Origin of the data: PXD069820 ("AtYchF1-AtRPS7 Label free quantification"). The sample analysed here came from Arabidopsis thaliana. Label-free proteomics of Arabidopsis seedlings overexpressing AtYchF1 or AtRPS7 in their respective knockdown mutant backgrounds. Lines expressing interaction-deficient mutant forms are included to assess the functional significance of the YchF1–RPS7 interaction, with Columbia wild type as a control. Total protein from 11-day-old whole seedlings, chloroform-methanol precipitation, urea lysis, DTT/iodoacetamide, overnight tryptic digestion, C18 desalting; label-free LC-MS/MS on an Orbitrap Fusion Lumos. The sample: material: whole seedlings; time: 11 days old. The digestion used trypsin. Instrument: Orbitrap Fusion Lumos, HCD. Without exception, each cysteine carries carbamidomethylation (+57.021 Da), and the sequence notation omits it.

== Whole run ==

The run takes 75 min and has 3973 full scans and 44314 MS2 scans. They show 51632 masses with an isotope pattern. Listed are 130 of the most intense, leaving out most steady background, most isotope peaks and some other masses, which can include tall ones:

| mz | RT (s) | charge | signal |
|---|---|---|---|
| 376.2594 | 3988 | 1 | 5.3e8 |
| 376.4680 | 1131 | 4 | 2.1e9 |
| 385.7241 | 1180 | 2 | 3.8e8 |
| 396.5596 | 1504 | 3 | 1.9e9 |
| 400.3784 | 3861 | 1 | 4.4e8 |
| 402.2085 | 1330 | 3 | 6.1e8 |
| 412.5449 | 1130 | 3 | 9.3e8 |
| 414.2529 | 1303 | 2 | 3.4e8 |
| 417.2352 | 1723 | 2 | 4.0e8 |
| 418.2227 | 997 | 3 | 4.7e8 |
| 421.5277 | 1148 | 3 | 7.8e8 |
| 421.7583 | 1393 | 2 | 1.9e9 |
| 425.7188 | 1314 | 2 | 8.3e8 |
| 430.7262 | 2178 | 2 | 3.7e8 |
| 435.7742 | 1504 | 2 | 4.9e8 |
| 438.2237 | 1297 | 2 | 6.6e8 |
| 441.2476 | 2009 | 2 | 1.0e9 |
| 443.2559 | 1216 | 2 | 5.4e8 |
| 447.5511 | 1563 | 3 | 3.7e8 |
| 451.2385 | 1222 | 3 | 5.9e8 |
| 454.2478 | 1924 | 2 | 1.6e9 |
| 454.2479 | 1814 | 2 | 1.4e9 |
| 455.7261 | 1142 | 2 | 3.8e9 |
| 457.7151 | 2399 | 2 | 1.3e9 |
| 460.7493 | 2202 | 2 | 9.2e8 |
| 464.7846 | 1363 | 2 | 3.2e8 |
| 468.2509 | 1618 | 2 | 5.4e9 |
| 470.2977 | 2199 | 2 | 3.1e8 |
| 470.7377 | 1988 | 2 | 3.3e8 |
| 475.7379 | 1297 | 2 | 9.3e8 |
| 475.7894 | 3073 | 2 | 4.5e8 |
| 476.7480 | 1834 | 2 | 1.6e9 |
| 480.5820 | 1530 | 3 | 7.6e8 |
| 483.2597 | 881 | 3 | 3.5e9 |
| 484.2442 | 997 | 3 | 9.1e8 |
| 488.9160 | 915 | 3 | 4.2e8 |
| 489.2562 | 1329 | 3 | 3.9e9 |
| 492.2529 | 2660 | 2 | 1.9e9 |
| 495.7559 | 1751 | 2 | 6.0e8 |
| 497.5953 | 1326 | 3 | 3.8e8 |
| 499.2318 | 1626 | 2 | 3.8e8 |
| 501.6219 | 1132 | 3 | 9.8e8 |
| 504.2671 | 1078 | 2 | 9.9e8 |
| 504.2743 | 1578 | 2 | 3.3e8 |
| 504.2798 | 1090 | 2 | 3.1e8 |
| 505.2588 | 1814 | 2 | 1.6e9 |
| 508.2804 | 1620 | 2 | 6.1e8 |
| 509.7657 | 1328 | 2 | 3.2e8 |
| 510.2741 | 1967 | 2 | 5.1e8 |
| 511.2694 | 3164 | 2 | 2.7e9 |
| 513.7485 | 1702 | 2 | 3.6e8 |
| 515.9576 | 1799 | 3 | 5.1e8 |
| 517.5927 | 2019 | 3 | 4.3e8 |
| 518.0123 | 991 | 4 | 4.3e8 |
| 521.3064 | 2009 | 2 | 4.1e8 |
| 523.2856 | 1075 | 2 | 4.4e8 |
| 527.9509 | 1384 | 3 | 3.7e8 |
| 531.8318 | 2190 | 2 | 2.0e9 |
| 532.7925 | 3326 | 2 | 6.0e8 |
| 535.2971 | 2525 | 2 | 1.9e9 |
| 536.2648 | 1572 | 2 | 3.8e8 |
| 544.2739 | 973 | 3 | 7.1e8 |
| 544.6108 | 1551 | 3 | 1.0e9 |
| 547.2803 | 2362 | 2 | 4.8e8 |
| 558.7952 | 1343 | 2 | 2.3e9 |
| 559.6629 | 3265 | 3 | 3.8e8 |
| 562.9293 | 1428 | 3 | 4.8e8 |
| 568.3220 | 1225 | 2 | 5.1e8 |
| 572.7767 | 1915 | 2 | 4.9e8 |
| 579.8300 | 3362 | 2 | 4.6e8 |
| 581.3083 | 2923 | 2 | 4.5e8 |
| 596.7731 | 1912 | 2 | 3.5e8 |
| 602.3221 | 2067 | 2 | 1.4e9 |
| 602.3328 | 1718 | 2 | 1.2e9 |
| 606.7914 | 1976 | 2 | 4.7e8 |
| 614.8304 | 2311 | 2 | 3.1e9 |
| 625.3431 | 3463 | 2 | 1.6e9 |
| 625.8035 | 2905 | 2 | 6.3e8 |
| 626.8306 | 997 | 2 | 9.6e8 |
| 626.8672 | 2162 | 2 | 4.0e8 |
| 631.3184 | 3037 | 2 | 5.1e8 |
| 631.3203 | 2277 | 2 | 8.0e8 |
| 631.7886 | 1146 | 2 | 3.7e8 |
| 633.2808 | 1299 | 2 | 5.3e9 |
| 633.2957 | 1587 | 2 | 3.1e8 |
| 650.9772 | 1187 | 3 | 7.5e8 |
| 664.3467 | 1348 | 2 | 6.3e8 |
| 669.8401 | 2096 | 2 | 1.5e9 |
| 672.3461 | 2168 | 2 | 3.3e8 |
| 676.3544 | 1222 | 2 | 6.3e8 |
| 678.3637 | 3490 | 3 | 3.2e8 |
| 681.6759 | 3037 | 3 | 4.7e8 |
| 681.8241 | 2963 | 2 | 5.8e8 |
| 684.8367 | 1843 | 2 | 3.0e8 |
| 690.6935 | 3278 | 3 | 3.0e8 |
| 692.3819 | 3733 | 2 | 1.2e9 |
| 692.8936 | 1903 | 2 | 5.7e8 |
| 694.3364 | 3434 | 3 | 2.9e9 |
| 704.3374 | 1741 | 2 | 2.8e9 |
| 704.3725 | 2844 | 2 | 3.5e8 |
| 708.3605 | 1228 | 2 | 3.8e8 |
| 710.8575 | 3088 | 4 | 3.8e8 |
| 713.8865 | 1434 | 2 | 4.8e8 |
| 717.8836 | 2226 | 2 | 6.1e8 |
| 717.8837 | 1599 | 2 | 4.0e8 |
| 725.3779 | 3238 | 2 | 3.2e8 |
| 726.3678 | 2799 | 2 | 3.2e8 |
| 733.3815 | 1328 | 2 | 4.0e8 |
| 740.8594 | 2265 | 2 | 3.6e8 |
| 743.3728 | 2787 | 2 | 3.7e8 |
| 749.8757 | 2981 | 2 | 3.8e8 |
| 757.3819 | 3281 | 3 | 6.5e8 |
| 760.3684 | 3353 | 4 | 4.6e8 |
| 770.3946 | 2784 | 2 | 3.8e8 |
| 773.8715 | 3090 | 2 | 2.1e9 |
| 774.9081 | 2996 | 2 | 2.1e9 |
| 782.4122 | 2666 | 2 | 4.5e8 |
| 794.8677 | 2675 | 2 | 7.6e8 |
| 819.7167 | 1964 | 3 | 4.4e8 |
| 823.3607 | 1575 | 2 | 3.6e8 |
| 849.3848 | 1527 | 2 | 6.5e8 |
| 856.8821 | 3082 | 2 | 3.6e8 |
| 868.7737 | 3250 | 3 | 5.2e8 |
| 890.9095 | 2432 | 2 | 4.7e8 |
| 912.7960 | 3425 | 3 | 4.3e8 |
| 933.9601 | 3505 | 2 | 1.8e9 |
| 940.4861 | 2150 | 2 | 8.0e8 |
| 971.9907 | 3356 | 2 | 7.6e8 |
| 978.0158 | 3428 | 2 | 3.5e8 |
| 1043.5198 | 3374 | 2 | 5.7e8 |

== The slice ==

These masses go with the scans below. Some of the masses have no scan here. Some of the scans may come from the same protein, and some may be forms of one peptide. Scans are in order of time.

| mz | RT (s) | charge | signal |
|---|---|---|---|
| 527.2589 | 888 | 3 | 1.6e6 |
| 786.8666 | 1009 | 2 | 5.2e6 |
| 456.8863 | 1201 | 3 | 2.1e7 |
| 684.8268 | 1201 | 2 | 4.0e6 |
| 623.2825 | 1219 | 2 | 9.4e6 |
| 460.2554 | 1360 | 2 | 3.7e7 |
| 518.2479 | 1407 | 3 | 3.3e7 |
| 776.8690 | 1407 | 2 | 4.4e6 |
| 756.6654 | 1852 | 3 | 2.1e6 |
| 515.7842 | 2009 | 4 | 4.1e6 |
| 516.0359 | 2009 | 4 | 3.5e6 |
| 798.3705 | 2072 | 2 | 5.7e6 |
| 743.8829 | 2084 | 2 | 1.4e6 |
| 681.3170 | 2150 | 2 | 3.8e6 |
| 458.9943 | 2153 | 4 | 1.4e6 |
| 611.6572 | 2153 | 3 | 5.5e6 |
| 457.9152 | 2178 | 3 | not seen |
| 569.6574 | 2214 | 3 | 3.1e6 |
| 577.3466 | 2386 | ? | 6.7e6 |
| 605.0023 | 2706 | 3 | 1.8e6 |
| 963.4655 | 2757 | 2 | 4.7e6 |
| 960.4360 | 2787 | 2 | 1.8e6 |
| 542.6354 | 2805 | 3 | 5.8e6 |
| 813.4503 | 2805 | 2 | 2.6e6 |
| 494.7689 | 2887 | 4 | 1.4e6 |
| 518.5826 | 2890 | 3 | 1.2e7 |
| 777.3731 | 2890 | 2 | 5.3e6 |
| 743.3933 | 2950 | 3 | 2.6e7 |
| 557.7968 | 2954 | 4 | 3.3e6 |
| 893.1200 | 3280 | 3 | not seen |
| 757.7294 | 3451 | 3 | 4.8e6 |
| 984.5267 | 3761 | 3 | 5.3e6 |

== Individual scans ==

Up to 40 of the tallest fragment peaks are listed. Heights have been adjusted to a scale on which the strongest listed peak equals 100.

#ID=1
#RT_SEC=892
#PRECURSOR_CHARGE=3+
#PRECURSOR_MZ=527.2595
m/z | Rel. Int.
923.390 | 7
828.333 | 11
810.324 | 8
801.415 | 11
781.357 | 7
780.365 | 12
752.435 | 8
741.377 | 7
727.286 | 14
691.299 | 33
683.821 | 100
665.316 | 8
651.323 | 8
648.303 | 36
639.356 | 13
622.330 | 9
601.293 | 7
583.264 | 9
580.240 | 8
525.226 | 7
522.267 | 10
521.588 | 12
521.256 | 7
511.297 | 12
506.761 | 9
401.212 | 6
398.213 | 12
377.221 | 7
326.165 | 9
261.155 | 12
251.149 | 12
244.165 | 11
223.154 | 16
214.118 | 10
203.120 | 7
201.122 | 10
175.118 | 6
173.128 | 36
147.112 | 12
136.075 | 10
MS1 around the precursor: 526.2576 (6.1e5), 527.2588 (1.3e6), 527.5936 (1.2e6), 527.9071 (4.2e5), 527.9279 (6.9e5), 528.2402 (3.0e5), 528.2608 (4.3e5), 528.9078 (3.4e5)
Match: HIGGCSDTLQLHNK [0.99]
From: Monothiol glutaredoxin-S12, chloroplastic (GRXS12, Q8LBS4)
Peak labels: 223.154 a2; 727.286 b7; 639.356 y5; 251.149 b2; 261.155 y2; 398.213 y3; 147.112 y1; 521.588 p-NH3+++; 511.297 y4; 828.333 b8; 622.330 y5-NH3; 583.264 b11-NH3++; 810.324 b8-H2O; 752.435 y6; 665.316 y12++; 923.390 b9-H2O; 521.256 p-H2O+++; 525.226 b5

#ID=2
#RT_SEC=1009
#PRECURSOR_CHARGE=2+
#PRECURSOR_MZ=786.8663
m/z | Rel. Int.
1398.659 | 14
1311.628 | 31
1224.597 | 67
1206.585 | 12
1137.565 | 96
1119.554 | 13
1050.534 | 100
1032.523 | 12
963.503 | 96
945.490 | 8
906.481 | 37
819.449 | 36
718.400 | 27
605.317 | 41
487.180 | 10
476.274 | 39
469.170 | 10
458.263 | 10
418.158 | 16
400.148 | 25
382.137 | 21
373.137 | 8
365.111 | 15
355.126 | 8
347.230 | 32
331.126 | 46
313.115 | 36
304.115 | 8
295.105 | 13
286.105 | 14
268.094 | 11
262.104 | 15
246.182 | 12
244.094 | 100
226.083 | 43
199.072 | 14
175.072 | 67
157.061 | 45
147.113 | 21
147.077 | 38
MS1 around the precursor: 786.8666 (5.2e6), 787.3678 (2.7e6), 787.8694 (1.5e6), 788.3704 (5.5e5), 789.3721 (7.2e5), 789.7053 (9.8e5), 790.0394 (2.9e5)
Match: SSSSSSSGSTLEETVK [0.99]
From: Monothiol glutaredoxin-S12, chloroplastic (GRXS12, Q8LBS4)
Peak labels: 244.094 b3-H2O; 1050.534 y10; 1137.565 y11; 963.503 y9; 175.072 b2; 1224.597 y12; 331.126 b4-H2O; 157.061 b2-H2O; 605.317 y5; 476.274 y4; 147.077 a2; 906.481 y8; 819.449 y7; 347.230 y3; 1311.628 y13; 718.400 y6; 147.113 y1; 418.158 b5-H2O; 262.104 b3; 1398.659 y14; 1119.554 y11-H2O; 1032.523 y10-H2O; 246.182 y2; 1206.585 y12-H2O; 458.263 y4-H2O; 945.490 y9-H2O

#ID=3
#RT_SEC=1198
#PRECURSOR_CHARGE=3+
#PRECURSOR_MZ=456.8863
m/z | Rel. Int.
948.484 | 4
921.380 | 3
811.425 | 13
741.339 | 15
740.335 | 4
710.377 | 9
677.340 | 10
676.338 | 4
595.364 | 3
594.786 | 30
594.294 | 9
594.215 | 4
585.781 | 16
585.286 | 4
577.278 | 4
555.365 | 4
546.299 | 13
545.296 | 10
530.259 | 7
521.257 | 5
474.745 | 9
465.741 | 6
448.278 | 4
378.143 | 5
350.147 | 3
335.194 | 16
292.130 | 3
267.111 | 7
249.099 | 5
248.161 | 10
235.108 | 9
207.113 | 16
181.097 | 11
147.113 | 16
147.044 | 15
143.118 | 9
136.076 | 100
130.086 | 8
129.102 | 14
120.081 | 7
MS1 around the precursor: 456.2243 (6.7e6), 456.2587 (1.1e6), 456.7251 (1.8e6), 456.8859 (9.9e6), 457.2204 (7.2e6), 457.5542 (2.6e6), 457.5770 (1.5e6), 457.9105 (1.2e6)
Match: YQEHTDFLSTK [0.99]
From: Small ribosomal subunit protein uS5y/uS5u/uS5v (RPS2B, Q93VB8) (or a close relative)
Peak labels: 136.076 Y immonium; 594.786 y10-NH3++; 335.194 y3; 147.113 y1; 129.102 y1-H2O; 811.425 y7; 248.161 y2; 594.294 y10-H2O++; 710.377 y6; 474.745 y8++; 130.086 y1-NH3; 530.259 y9-H2O++; 267.111 internal-EH; 120.081 F immonium; 465.741 y8-H2O++; 249.099 internal-EH-H2O; 448.278 y4; 948.484 y8; 921.380 b7; 292.130 b2

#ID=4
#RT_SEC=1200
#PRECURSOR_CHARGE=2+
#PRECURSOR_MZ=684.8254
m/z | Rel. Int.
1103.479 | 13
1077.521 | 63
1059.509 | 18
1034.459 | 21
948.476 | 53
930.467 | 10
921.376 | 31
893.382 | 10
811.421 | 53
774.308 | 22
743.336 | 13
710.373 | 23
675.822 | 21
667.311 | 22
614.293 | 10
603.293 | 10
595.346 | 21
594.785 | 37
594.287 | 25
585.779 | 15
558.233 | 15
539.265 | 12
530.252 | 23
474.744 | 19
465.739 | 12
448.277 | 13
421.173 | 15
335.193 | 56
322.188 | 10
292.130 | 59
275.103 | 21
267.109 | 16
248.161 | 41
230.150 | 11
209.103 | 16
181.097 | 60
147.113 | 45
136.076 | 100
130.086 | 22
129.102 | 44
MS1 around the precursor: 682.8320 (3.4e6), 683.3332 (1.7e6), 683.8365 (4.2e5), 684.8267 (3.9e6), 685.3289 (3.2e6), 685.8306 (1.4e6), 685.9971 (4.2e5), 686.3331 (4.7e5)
The same neutral mass as scan 3, at another charge and at about the same time. The peaks in common include that scan's y1, y2, y3, y4, y6, y7, y8 and y8++.
Match: YQEHTDFLSTK [0.99]
From: Small ribosomal subunit protein uS5y/uS5u/uS5v (RPS2B, Q93VB8) (or a close relative)
Peak labels: 136.076 Y immonium; 1077.521 y9; 292.130 b2; 335.193 y3; 811.421 y7; 948.476 y8; 147.113 y1; 129.102 y1-H2O; 248.161 y2; 594.785 y10-NH3++; 921.376 b7; 594.287 y10-H2O++; 710.373 y6; 774.308 b6; 130.086 y1-NH3; 675.822 p-H2O++; 595.346 y5; 1034.459 b8; 275.103 b2-NH3; 474.744 y8++; 1059.509 y9-H2O; 267.109 internal-EH; 421.173 b3; 558.233 b4; 1103.479 b9-H2O; 448.277 y4; 539.265 y9++; 465.739 y8-H2O++; 230.150 y2-H2O; 930.467 y8-H2O; 893.382 a7; 603.293 y10++

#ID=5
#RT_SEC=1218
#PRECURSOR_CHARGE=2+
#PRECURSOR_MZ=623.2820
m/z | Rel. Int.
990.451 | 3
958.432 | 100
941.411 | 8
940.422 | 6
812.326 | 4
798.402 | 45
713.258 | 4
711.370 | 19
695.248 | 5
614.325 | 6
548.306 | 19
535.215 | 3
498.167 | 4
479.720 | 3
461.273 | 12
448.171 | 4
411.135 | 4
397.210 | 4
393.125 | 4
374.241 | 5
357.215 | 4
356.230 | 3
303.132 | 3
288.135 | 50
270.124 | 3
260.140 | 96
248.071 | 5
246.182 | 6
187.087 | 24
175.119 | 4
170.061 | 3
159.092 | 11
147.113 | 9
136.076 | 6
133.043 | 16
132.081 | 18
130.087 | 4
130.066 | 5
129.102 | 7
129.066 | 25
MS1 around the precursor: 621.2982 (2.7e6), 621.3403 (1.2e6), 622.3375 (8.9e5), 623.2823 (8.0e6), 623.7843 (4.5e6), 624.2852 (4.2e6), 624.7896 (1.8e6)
Match: TWCSYSSQVK [0.99]
From: Monothiol glutaredoxin-S12, chloroplastic (GRXS12, Q8LBS4)
Peak labels: 958.432 y8; 260.140 a2; 288.135 b2; 798.402 y7; 711.370 y6; 548.306 y5; 133.043 C(cam) immonium; 461.273 y4; 159.092 W immonium; 147.113 y1; 941.411 y8-NH3; 129.102 y1-H2O; 136.076 Y immonium; 940.422 y8-H2O; 246.182 y2; 374.241 y3; 248.071 internal-CS; 411.135 internal-CSY; 448.171 b3; 393.125 internal-CSY-H2O; 357.215 y3-NH3; 130.087 y1-NH3; 498.167 internal-CSYS; 270.124 b2-H2O; 303.132 internal-SSQ; 356.230 y3-H2O; 479.720 y8++

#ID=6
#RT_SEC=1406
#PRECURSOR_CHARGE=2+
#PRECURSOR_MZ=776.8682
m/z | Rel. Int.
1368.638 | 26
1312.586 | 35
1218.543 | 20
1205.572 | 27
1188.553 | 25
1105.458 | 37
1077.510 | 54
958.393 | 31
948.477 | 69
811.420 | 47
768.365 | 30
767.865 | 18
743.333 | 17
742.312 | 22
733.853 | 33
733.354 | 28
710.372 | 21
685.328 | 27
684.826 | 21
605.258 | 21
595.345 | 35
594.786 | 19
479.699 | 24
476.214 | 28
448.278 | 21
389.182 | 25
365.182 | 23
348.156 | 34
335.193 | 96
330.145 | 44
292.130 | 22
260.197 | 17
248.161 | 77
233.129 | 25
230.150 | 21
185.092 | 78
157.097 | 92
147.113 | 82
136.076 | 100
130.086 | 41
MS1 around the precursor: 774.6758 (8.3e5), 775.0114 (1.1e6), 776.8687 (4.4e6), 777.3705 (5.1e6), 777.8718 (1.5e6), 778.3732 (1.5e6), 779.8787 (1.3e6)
Against scan 3, this peptide measures about 184.08 Da heavier. Shared peaks include scan 3's y1, y2, y3, y4, y6, y7 and y8. Shifted by that mass: that scan's b2 to 476.214 (b4 here), b7 to 1105.458 (b9 here).
Match: SPYQEHTDFLSTK [0.99]
From: Small ribosomal subunit protein uS5y/uS5u/uS5v (RPS2B, Q93VB8) (or a close relative)
Peak labels: 136.076 Y immonium; 335.193 y3; 157.097 a2; 147.113 y1; 185.092 b2; 248.161 y2; 948.477 y8; 811.420 y7; 330.145 b3-H2O; 130.086 y1-NH3; 1105.458 b9; 595.345 y5; 348.156 b3; 733.853 y12++ M+1; 958.393 b8; 768.365 p-H2O++ M+1; 476.214 b4; 733.354 y12++; 1205.572 y10; 685.328 y11++ M+1; 1368.638 y11; 389.182 internal-PYQ; 1188.553 y10-NH3; 479.699 b8++; 742.312 b6; 292.130 internal-YQ; 605.258 b5; 684.826 y11++; 230.150 y2-H2O; 448.278 y4; 710.372 y6; 1218.543 b10; 594.786 y10-NH3++; 767.865 p-H2O++

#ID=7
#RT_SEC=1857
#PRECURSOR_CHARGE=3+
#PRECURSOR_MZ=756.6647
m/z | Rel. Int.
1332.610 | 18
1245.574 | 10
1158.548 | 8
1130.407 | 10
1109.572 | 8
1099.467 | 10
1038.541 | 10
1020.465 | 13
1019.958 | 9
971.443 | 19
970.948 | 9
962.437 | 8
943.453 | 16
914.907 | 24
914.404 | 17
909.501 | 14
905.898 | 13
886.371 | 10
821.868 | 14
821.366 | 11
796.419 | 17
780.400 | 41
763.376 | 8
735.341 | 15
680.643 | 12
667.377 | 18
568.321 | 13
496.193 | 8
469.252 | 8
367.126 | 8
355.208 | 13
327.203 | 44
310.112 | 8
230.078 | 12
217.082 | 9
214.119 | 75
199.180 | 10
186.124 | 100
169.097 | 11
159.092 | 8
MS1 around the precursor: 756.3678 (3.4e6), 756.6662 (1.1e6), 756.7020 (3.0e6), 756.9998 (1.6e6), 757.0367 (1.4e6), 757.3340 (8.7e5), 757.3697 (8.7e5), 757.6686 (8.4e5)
Match: DNPGLDDDDDSAELESGTFKK [0.90]
From: Nuclear pore complex protein NUP50A (NUP50A, Q9C829)
Peak labels: 971.443 y18++; 667.377 y6; 796.419 y7; 909.501 y8; 1020.465 y19++ M+1; 230.078 b2; 1038.541 y9; 886.371 y16++; 1019.958 y19++; 962.437 y18-H2O++; 367.126 b4-NH3; 1109.572 y10

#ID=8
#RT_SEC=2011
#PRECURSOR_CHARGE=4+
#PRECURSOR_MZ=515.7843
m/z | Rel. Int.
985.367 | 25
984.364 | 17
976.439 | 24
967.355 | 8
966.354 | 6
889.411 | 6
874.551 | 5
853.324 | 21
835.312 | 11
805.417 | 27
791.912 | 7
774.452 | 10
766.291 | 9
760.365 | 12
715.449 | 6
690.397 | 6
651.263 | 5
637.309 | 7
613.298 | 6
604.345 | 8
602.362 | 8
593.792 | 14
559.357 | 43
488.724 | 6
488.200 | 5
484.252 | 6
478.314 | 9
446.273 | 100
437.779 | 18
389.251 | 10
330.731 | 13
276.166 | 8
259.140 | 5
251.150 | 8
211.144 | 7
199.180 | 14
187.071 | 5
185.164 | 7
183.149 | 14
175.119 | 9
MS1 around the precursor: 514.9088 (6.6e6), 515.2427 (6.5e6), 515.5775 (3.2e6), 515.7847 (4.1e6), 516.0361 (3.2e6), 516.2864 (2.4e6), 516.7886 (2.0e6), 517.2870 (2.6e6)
Match: VKLHPIVSPISEFEHAEK [0.90]
From: Ferritin-1, chloroplastic (FER1, Q39101)
Peak labels: 976.439 y8; 437.779 b8++; 593.792 y10++; 760.365 y6; 478.314 b4; 791.912 y14++; 637.309 y11++; 211.144 b2-NH3; 484.252 y4; 613.298 y5; 488.724 y8++; 889.411 y7; 874.551 b8
Likely interfering peptide: KDEDYDSMLGITR [z=3] - 175.119 y1; 276.166 y2; 389.251 y3; 446.273 y4; 488.200 b4; 559.357 y5; 651.263 b5; 690.397 y6; 766.291 b6; 853.324 b7; 984.364 b8

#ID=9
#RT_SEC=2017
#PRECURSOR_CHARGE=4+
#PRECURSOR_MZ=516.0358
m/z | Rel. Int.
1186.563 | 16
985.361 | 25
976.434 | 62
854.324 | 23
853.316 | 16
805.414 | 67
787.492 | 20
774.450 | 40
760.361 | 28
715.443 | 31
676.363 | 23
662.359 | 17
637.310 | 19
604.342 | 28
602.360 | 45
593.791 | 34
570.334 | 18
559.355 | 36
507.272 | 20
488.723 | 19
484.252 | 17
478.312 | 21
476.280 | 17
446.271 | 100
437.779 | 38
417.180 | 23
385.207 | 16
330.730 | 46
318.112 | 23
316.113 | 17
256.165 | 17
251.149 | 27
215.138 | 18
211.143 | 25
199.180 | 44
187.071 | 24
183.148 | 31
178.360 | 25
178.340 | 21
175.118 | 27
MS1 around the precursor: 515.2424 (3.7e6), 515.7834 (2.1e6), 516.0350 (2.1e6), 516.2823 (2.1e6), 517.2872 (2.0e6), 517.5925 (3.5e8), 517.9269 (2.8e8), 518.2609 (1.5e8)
Match: VKLHPIVSPISEFEHAEK via the M+1 peak [0.90]
From: Ferritin-1, chloroplastic (FER1, Q39101)
Peak labels: 976.434 y8; 437.779 b8++; 593.791 y10++; 760.361 y6; 211.143 b2-NH3; 478.312 b4; 488.723 y8++; 637.310 y11++; 484.252 y4; 385.207 internal-SPIS; 1186.563 y10

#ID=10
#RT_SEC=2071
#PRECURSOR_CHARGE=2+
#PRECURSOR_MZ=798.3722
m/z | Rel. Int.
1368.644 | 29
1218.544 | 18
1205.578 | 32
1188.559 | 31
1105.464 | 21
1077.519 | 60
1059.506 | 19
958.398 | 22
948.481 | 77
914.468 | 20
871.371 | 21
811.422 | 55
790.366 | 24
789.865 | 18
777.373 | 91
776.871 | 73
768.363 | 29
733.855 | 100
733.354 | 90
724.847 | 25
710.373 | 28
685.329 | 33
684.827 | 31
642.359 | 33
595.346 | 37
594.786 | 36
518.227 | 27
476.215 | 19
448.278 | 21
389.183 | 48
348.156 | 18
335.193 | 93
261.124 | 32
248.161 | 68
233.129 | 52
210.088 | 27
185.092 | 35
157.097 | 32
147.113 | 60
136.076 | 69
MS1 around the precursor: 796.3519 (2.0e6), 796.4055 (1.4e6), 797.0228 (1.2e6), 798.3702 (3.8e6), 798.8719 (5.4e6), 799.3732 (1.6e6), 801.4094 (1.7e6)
Relative to scan 6, this peptide measures about 43.01 Da heavier. Recurring here: that scan's y5, y6, y7, y8, y10, y11, y11++ and y12++.
Match: [+43.0058]-SPYQEHTDFLSTK [0.90]
From: Small ribosomal subunit protein uS5y/uS5u/uS5v (RPS2B, Q93VB8) (or a close relative)
Peak labels: 733.855 y12++ M+1; 335.193 y3; 733.354 y12++; 948.481 y8; 136.076 Y immonium; 248.161 y2; 1077.519 y9; 147.113 y1; 811.422 y7; 233.129 internal-PY-CO; 389.183 internal-PYQ; 595.346 y5; 594.786 y10-NH3++; 685.329 y11++ M+1; 1205.578 y10; 261.124 internal-PY; 684.827 y11++; 1188.559 y10-NH3; 1368.644 y11; 710.373 y6; 210.088 b2-H2O; 518.227 internal-PYQE; 724.847 y12-NH3++; 790.366 p-NH3++ M+1; 448.278 y4; 1059.506 y9-H2O; 789.865 p-NH3++

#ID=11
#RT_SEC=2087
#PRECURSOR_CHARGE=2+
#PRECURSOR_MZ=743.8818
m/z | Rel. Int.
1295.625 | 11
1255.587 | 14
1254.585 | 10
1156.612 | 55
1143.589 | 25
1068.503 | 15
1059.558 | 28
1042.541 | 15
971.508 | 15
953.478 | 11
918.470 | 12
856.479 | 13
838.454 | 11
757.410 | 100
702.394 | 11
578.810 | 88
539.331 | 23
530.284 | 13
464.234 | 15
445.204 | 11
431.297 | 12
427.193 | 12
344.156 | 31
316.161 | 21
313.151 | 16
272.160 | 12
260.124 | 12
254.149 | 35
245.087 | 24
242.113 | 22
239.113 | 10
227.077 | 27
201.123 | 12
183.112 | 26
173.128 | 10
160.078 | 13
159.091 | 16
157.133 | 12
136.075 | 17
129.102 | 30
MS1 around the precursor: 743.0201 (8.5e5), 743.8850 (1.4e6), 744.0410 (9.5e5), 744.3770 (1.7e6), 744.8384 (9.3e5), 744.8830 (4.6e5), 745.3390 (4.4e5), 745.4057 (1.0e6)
Match: SATAPPASNPFTGIR [0.60]
From: a variant or close relative of Nuclear pore complex protein NUP50A (NUP50A, Q9C829), if the peptide is right
Peak labels: 578.810 y11++; 1156.612 y11; 254.149 internal-TGI-H2O; 1059.558 y10; 242.113 b3-H2O; 313.151 b4-H2O; 1042.541 y10-NH3; 530.284 y10++; 260.124 b3; 272.160 internal-TGI; 1295.625 b14-NH3

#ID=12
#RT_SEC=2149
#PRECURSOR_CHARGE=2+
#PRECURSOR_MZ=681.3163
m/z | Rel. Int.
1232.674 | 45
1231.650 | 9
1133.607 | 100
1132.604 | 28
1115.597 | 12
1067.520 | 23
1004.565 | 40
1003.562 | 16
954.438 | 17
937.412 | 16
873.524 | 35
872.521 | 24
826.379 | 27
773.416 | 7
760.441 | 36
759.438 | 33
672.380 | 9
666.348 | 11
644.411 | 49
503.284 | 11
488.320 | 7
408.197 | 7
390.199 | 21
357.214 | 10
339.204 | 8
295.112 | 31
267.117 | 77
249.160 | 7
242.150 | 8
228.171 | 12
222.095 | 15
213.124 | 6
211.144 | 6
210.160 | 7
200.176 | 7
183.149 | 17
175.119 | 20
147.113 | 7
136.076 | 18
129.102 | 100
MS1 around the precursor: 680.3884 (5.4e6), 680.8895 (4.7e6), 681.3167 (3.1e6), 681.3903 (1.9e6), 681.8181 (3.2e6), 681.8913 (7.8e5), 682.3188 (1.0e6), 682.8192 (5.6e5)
Match: MYLQCYINEK [0.99]
From: H/ACA ribonucleoprotein complex subunit 3-like protein (At2g20490, Q93XX8)
Peak labels: 129.102 y1-H2O; 267.117 a2; 295.112 b2; 826.379 y6; 1067.520 y8; 390.199 y3; 136.076 Y immonium; 954.438 y7; 937.412 y7-NH3; 503.284 y4; 666.348 y5; 147.113 y1; 408.197 b3
Likely interfering peptide: KVEMLDGVTIVR [z=2] - 175.119 y1; 228.171 b2; 357.214 b3; 488.320 y4; 644.411 y6; 759.438 y7; 872.521 y8; 1003.562 y9; 1132.604 y10

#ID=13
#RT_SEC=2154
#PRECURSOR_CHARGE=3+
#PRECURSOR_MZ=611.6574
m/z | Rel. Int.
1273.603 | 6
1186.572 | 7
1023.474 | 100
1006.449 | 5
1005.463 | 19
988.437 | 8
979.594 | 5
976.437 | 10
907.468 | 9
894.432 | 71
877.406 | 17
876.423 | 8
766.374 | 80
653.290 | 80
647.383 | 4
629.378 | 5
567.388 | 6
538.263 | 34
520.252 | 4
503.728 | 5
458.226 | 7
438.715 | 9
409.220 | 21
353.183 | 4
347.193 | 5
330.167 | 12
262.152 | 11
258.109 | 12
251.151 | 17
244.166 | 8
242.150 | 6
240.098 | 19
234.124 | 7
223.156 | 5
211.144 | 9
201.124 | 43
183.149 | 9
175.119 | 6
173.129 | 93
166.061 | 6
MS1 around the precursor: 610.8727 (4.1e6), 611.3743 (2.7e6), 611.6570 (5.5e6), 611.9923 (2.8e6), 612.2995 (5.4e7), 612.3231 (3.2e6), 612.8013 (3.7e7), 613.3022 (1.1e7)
Compared with scan 8, this peptide measures about 227.16 Da lighter. The peaks in common include that scan's y8. Shifted by that mass: that scan's b4 to 251.151 (b2 here), b8 to 647.383 (b6 here).
Match: LHPIVSPISEFEHAEK [0.90]
From: Ferritin-1, chloroplastic (FER1, Q39101)
Peak labels: 251.151 b2; 330.167 y3-NH3; 976.437 y8; 1186.572 y10; 1273.603 y11; 347.193 y3; 223.156 a2; 629.378 b6-H2O; 647.383 b6

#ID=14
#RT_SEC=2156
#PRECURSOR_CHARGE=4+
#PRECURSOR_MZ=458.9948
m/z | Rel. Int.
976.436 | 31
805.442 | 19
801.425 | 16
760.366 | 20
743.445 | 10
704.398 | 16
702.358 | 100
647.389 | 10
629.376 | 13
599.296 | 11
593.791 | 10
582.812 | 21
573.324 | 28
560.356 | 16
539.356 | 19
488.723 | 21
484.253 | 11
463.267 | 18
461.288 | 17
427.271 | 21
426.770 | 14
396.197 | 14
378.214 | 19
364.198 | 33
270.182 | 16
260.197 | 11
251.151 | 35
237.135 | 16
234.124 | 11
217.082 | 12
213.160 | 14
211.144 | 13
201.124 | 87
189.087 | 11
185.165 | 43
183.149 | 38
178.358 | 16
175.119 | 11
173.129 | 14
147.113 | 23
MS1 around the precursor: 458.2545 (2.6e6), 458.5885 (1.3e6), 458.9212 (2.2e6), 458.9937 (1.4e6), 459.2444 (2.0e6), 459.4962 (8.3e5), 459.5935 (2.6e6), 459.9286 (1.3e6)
Same neutral mass as scan 13, in a different charge state and at about the same time. Recurring here: that scan's b2, b6 and y8.
Match: LHPIVSPISEFEHAEK [0.99]
From: Ferritin-1, chloroplastic (FER1, Q39101)
Peak labels: 251.151 b2; 976.436 y8; 147.113 y1; 488.723 y8++; 760.366 y6; 461.288 b4; 560.356 b5; 396.197 y10+++; 629.376 b6-H2O; 484.253 y4; 593.791 y10++; 647.389 b6

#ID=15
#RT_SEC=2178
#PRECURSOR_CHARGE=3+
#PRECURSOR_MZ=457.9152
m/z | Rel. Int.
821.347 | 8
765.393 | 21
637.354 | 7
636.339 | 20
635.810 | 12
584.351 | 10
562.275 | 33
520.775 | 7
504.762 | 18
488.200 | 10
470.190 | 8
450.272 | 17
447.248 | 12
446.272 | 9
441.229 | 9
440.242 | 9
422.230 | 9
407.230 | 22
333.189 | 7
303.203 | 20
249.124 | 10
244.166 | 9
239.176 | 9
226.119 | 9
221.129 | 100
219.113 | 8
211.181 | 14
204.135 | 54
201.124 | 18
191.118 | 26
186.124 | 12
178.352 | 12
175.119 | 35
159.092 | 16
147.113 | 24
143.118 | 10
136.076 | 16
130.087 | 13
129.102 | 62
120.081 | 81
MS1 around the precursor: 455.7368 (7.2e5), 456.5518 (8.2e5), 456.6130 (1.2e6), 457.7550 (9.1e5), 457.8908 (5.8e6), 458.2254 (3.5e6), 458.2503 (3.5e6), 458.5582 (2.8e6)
Match: AFLDYNKIPYK [0.90]
From: Prostaglandin E synthase 2 (C24_LOCUS24223, A0A5S9YBA4)
Peak labels: 120.081 F immonium; 129.102 y1-H2O; 191.118 a2; 147.113 y1; 407.230 y3; 136.076 Y immonium; 130.087 y1-NH3; 219.113 b2; 520.775 y8++

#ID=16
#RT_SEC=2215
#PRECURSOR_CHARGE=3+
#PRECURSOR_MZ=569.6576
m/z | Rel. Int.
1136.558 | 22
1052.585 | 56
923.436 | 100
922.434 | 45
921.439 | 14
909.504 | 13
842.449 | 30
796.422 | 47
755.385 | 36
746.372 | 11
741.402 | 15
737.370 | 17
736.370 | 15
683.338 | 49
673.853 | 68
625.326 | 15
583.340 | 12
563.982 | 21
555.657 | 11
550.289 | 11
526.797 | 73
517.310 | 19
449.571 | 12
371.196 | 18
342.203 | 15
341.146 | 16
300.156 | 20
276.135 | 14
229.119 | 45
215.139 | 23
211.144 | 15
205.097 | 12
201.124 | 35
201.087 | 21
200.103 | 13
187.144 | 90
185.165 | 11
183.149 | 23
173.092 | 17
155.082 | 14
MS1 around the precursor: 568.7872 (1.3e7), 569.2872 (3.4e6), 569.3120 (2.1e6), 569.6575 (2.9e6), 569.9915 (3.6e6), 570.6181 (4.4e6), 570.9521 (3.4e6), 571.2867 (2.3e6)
Match: K[+43.0058]ADLAIPITSHASLAR [0.35]
From: Ferritin-1, chloroplastic (FER1, Q39101), if the peptide is right
Peak labels: 526.797 y10++; 1052.585 y10; 842.449 y8; 563.982 p-NH3+++; 300.156 internal-ADL; 517.310 y5; 371.196 internal-ADLA; 341.146 b3-NH3; 741.402 y7; 583.340 y11++

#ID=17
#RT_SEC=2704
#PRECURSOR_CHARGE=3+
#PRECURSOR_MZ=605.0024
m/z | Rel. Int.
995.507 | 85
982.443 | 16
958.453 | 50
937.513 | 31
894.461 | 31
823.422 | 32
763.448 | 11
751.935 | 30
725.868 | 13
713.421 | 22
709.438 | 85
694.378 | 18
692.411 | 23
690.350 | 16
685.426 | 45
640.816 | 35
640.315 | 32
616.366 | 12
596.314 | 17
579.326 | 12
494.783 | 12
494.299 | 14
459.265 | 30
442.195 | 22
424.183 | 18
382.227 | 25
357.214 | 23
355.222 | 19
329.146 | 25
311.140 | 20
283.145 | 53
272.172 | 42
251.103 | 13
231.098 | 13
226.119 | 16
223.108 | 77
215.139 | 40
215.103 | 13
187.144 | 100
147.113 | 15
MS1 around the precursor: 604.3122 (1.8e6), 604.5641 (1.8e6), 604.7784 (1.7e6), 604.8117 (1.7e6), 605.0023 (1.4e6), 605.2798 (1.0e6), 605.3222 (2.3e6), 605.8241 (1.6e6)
Match: FYYVDVNKVPQTLVK [0.60]
From: Thioredoxin-like 3-1, chloroplastic (WCRKC1, Q9FG36), if the peptide is right
Peak labels: 283.145 a2; 685.426 y6; 751.935 y13++; 311.140 b2; 147.113 y1
Likely interfering peptide: TLTAEAESFLK [z=2] - 215.139 b2; 494.299 y4; 694.378 y6; 823.422 y7; 894.461 y8; 995.507 y9

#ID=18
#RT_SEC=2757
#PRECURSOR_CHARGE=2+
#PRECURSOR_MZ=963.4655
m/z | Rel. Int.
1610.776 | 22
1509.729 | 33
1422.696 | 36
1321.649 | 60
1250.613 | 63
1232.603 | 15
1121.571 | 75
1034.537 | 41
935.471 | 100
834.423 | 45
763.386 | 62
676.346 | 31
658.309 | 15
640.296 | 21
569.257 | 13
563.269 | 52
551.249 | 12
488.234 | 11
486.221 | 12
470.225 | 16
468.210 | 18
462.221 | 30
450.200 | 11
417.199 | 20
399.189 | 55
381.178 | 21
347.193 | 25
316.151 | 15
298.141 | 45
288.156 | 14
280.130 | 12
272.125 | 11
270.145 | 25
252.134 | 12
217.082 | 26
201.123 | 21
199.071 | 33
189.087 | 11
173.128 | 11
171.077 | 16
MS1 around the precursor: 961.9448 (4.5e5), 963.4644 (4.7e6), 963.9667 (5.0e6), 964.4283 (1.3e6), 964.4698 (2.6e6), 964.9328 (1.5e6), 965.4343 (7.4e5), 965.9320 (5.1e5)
Match: ESVTSTAESVTASLTDAEK [0.99]
From: Expressed protein (At2g30930, O80858)
Peak labels: 935.471 y9; 1121.571 y11; 1250.613 y12; 763.386 y7; 1321.649 y13; 399.189 b4-H2O; 563.269 y5; 834.423 y8; 298.141 b3-H2O; 1034.537 y10; 1422.696 y14; 1509.729 y15; 199.071 b2-H2O; 676.346 y6; 462.221 y4; 217.082 b2; 347.193 y3; 1610.776 y16; 201.123 internal-VT; 417.199 b4; 658.309 b7-H2O; 316.151 b3; 1232.603 y12-H2O; 288.156 a3; 486.221 b5-H2O; 189.087 a2; 173.128 internal-VT-CO

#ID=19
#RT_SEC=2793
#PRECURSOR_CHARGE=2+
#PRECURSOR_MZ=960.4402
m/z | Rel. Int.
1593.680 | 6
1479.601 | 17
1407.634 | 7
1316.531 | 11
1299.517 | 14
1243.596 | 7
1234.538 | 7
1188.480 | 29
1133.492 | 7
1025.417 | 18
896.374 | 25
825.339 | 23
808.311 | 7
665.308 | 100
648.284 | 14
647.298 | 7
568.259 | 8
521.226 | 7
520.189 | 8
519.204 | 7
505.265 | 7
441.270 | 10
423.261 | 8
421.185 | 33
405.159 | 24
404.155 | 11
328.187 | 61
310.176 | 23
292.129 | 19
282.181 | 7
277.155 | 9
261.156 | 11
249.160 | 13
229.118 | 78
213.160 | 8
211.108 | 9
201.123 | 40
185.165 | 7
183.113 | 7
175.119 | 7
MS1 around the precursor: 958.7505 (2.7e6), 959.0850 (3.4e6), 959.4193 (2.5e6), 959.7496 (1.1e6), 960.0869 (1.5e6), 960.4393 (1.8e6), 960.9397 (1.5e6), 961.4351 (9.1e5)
Match: EVVLYQYEACPFCNK [0.99]
From: Prostaglandin E synthase 2 (C24_LOCUS24223, A0A5S9YBA4)
Peak labels: 665.308 y5; 229.118 b2; 328.187 b3; 201.123 a2; 421.185 y3; 1188.480 y9; 896.374 y7; 405.159 internal-CPF; 825.339 y6; 310.176 b3-H2O; 292.129 internal-YQ; 1025.417 y8; 1479.601 y11; 1299.517 y10-NH3; 648.284 y5-NH3; 249.160 internal-LY-CO; 1316.531 y10; 261.156 y2; 404.155 y3-NH3; 441.270 b4; 211.108 b2-H2O; 277.155 internal-LY; 213.160 internal-VL; 423.261 b4-H2O; 568.259 y4; 808.311 y6-NH3; 519.204 internal-PFCN; 185.165 internal-VL-CO

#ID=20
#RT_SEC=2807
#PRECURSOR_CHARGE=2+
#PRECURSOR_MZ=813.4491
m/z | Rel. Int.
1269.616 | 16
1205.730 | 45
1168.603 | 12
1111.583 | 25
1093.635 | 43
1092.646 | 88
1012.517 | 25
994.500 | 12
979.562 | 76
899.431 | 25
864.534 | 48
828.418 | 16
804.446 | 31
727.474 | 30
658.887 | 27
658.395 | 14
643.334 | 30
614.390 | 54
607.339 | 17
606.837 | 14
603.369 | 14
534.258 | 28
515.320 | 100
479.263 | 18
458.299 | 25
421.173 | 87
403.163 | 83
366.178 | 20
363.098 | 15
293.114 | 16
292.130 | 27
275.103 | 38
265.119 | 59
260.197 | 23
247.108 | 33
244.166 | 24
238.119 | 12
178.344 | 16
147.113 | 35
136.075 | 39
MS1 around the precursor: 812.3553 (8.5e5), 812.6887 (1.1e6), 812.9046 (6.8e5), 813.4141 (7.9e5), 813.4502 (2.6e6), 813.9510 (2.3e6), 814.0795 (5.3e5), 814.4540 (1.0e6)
Match: EYQIIDHLVGPTLK [0.99]
From: Small ribosomal subunit protein uS5y/uS5u/uS5v (RPS2B, Q93VB8) (or a close relative)
Peak labels: 515.320 y5; 1092.646 y10; 421.173 b3; 403.163 b3-H2O; 979.562 y9; 265.119 a2; 614.390 y6; 864.534 y8; 1205.730 y11; 136.075 Y immonium; 275.103 b2-H2O; 147.113 y1; 804.446 p-H2O++; 727.474 y7; 534.258 b4; 292.130 internal-YQ; 658.887 y12-NH3++; 1111.583 b9; 899.431 b7; 1012.517 b8; 458.299 y4; 260.197 y2; 366.178 internal-IDH; 479.263 internal-IIDH; 293.114 b2; 603.369 y11++; 658.395 y12-H2O++; 1168.603 b10; 994.500 b8-H2O

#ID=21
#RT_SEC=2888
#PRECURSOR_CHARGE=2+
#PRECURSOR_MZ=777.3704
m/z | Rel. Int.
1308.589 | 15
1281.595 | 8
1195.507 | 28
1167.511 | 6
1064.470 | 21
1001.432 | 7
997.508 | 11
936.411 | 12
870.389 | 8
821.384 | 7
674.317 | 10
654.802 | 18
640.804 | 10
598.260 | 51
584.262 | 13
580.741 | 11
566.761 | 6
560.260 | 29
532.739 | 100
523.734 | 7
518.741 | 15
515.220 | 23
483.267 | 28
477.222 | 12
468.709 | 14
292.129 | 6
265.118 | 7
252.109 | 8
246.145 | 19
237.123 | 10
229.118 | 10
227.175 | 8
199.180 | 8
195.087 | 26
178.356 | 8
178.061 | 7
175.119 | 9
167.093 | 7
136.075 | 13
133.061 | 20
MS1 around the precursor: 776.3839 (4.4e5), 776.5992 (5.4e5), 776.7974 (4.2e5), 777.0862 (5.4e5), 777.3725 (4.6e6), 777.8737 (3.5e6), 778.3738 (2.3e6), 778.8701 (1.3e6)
Match: GHGVWHFDQMLLN [0.99]
From: Ferritin-1, chloroplastic (FER1, Q39101) (or a close relative)
Peak labels: 532.739 b9++; 598.260 b10++; 1195.507 b10; 195.087 b2; 1064.470 b9; 133.061 y1; 246.145 y2; 654.802 b11++; 1308.589 b11; 468.709 b8++; 936.411 b8; 674.317 b6; 229.118 y2-NH3; 252.109 b3; 227.175 internal-LL; 199.180 internal-LL-CO; 821.384 b7; 523.734 b9-H2O++; 167.093 a2; 1167.511 a10

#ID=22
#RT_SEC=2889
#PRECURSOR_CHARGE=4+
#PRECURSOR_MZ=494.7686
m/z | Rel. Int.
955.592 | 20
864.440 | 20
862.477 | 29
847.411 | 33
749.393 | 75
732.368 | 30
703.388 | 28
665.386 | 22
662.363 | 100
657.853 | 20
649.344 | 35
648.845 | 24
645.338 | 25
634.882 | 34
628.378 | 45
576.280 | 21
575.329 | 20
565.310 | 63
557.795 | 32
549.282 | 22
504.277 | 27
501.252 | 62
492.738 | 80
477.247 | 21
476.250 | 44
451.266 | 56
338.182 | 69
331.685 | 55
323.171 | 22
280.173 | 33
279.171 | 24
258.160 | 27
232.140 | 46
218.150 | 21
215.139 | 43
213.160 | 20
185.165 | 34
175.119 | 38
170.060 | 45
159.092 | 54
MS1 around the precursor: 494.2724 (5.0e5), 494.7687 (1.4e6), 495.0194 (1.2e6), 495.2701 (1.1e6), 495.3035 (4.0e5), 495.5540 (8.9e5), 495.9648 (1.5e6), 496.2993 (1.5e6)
Match: WVDNHLVHLLSPNIYR [0.99]
From: Prostaglandin E synthase 2 (C24_LOCUS24223, A0A5S9YBA4)
Peak labels: 662.363 y5; 492.738 b8-NH3++; 749.393 y6; 338.182 y2; 565.310 y4; 501.252 b8++; 451.266 y3; 331.685 y5++; 159.092 W immonium; 175.119 y1; 649.344 b11-NH3++; 185.165 internal-LV-CO; 847.411 b7-NH3; 557.795 b9++; 732.368 y6-NH3; 862.477 y7; 258.160 a2; 645.338 y5-NH3; 648.845 b11-H2O++; 549.282 b9-NH3++; 323.171 y5-NH3++; 657.853 b11++; 213.160 internal-LV; 864.440 b7

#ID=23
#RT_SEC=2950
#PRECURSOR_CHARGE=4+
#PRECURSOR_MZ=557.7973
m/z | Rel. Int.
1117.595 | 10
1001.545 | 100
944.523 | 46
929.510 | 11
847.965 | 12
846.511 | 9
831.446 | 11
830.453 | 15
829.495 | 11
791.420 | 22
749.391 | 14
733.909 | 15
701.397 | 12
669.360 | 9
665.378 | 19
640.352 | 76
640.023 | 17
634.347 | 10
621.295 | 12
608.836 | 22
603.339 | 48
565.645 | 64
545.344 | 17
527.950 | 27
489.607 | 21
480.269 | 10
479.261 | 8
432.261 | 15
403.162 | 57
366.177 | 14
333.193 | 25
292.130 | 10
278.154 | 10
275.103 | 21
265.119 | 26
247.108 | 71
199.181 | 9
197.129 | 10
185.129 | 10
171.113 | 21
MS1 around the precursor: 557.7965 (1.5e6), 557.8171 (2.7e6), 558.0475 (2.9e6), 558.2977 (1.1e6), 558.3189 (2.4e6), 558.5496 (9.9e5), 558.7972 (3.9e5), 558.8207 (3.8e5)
Match: EYQIIDHLVGPTLKDEVMK [0.99]
From: Small ribosomal subunit protein uS5y/uS5u/uS5v (RPS2B, Q93VB8) (or a close relative)
Peak labels: 565.645 y15+++; 403.162 b3-H2O; 603.339 y16+++; 527.950 y14+++; 265.119 a2; 791.420 y14++; 608.836 y11++; 489.607 y13+++; 275.103 b2-H2O; 665.378 y12++; 733.909 y13++; 366.177 internal-IDH; 749.391 y6; 847.965 y15++; 621.295 y5; 292.130 internal-YQ; 1117.595 y10; 278.154 y2; 479.261 internal-IIDH

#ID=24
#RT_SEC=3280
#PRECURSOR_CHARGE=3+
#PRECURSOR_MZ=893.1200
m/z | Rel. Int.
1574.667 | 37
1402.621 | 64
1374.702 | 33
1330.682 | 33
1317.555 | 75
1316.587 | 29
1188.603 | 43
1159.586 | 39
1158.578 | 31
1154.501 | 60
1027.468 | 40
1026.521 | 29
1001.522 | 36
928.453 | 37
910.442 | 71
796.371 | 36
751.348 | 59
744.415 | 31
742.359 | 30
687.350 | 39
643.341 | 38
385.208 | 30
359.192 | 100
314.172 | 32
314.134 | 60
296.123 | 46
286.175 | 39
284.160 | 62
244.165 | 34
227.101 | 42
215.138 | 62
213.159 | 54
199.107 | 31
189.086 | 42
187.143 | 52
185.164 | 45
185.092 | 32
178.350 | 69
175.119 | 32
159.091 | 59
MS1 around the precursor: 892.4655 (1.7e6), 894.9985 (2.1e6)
Match: STLTDAETTVAASVETVKTEAAAAPDK [0.60]
From: Expressed protein (At2g30930, O80858), if the peptide is right
Peak labels: 359.192 y3; 284.160 b3-H2O; 189.086 b2; 643.341 y7; 1001.522 y10; 1330.682 y13; 385.208 b4-H2O

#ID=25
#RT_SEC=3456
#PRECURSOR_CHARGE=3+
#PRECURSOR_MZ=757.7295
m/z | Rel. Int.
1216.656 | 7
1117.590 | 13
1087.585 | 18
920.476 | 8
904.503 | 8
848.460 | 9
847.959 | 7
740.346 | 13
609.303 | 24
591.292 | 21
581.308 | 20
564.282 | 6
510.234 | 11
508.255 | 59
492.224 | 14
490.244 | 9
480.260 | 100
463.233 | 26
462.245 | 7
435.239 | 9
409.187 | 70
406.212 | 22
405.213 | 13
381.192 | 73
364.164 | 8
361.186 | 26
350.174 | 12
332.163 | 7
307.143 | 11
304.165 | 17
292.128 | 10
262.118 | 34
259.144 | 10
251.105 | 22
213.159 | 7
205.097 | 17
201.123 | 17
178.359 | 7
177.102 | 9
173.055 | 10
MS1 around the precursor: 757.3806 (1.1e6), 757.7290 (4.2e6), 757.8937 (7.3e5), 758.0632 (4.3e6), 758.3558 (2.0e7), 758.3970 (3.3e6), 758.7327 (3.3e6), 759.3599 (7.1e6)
Match: [+43.0058]-EYQIIDHLVGPTLKDEVMK [0.40]
From: Small ribosomal subunit protein uS5y/uS5u/uS5v (RPS2B, Q93VB8) (or a close relative), if the peptide is right
Peak labels: 1117.590 y10; 173.055 b1; 848.460 y15++ M+1; 904.503 y16++; 847.959 y15++; 1216.656 y11

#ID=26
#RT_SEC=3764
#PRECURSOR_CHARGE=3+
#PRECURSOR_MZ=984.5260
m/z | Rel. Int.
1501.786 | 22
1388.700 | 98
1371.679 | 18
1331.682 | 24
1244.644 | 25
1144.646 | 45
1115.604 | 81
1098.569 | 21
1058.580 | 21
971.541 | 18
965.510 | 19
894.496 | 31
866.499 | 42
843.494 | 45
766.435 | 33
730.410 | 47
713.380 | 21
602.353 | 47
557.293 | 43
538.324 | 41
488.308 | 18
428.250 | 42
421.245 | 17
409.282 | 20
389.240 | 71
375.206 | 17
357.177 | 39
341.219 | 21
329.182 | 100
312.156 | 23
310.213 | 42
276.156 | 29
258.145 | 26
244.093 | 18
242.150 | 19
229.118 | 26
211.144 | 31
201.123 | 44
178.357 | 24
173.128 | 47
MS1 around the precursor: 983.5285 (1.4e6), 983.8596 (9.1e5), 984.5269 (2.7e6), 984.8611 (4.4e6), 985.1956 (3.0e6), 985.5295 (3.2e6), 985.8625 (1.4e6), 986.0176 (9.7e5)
Match: SLQVEPLVVELDQLGSEGSQLQNVLEK [0.99]
From: Monothiol glutaredoxin-S12, chloroplastic (GRXS12, Q8LBS4)
Peak labels: 329.182 b3; 1388.700 y13; 1115.604 y10; 389.240 y3; 730.410 y6; 602.353 y5; 173.128 a2; 843.494 y7; 201.123 b2; 557.293 b5; 866.499 b8; 310.213 internal-PLV; 428.250 b4; 538.324 internal-PLVVE; 357.177 internal-QVE; 211.144 internal-PL; 276.156 y2; 229.118 internal-VE; 258.145 y2-H2O; 1244.644 y11; 1331.682 y12; 312.156 b3-NH3; 1501.786 y14; 1058.580 y9; 713.380 y6-NH3; 341.219 internal-LQV; 409.282 internal-PLVV; 242.150 internal-LQ; 1371.679 y13-NH3; 488.308 y4; 244.093 internal-DQ

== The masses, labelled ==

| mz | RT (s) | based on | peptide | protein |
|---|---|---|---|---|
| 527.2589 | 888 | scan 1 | HIGGCSDTLQLHNK | GRXS12 |
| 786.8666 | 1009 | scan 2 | SSSSSSSGSTLEETVK | GRXS12 |
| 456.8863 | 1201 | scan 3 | YQEHTDFLSTK | RPS2B (or a close relative) |
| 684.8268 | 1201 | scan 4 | YQEHTDFLSTK | RPS2B (or a close relative) |
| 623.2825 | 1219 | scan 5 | TWCSYSSQVK | GRXS12 |
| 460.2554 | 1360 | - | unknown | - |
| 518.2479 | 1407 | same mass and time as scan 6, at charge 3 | SPYQEHTDFLSTK | RPS2B (or a close relative) |
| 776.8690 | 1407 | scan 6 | SPYQEHTDFLSTK | RPS2B (or a close relative) |
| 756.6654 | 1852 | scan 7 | DNPGLDDDDDSAELESGTFKK | NUP50A |
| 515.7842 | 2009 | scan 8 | VKLHPIVSPISEFEHAEK | FER1 |
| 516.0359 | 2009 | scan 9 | VKLHPIVSPISEFEHAEK via the M+1 peak | FER1 |
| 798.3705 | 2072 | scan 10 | [+43.0058]-SPYQEHTDFLSTK | RPS2B (or a close relative) |
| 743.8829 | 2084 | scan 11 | SATAPPASNPFTGIR (uncertain) | a variant or close relative of NUP50A, if the peptide is right |
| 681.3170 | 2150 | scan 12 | MYLQCYINEK | At2g20490 |
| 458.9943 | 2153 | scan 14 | LHPIVSPISEFEHAEK | FER1 |
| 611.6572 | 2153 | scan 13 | LHPIVSPISEFEHAEK | FER1 |
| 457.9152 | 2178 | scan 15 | AFLDYNKIPYK | Prostaglandin E synthase 2 (A0A5S9YBA4) |
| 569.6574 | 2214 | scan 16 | K[+43.0058]ADLAIPITSHASLAR (only a guess) | FER1, if the peptide is right |
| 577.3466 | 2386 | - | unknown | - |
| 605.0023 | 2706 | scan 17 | FYYVDVNKVPQTLVK (uncertain) | WCRKC1, if the peptide is right |
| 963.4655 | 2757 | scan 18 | ESVTSTAESVTASLTDAEK | Expressed protein (O80858) |
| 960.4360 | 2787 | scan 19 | EVVLYQYEACPFCNK | Prostaglandin E synthase 2 (A0A5S9YBA4) |
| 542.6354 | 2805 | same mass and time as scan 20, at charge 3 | EYQIIDHLVGPTLK | RPS2B (or a close relative) |
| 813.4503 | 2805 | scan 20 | EYQIIDHLVGPTLK | RPS2B (or a close relative) |
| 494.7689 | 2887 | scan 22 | WVDNHLVHLLSPNIYR | Prostaglandin E synthase 2 (A0A5S9YBA4) |
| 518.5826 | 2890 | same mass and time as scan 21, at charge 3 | GHGVWHFDQMLLN | FER1 (or a close relative) |
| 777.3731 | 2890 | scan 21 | GHGVWHFDQMLLN | FER1 (or a close relative) |
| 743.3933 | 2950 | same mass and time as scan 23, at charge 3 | EYQIIDHLVGPTLKDEVMK | RPS2B (or a close relative) |
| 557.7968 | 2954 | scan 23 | EYQIIDHLVGPTLKDEVMK | RPS2B (or a close relative) |
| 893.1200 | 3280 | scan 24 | STLTDAETTVAASVETVKTEAAAAPDK (uncertain) | Expressed protein (O80858), if the peptide is right |
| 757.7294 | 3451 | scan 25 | [+43.0058]-EYQIIDHLVGPTLKDEVMK (only a guess) | RPS2B (or a close relative), if the peptide is right |
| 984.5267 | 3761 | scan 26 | SLQVEPLVVELDQLGSEGSQLQNVLEK | GRXS12 |

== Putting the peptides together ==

- Scans 1, 2, 5 and 26: 4 peptides of Monothiol glutaredoxin-S12, chloroplastic (GRXS12, Q8LBS4). These scans cover residues 64-79, 93-102, 107-133 and 149-162 of its 179 residues.
- Scans 3, 4, 6, 10, 20 and 23: 4 peptides of Small ribosomal subunit protein uS5y/uS5u/uS5v (RPS2B, Q93VB8). These scans cover residues 83-101 and 257-269 of its 284 residues. Each could also come from a close relative. Scan 25 may belong here too.
- Scans 8, 9, 13, 14 and 21: 3 peptides of Ferritin-1, chloroplastic (FER1, Q39101). These scans cover residues 158-175 and 243-255 of its 255 residues. 1 of the peptides could also come from a close relative. Scan 16 may belong here too.
- Scans 15, 19 and 22: 3 peptides of Prostaglandin E synthase 2 (C24_LOCUS24223, A0A5S9YBA4). These scans cover residues 87-101, 104-114 and 176-191 of its 816 residues.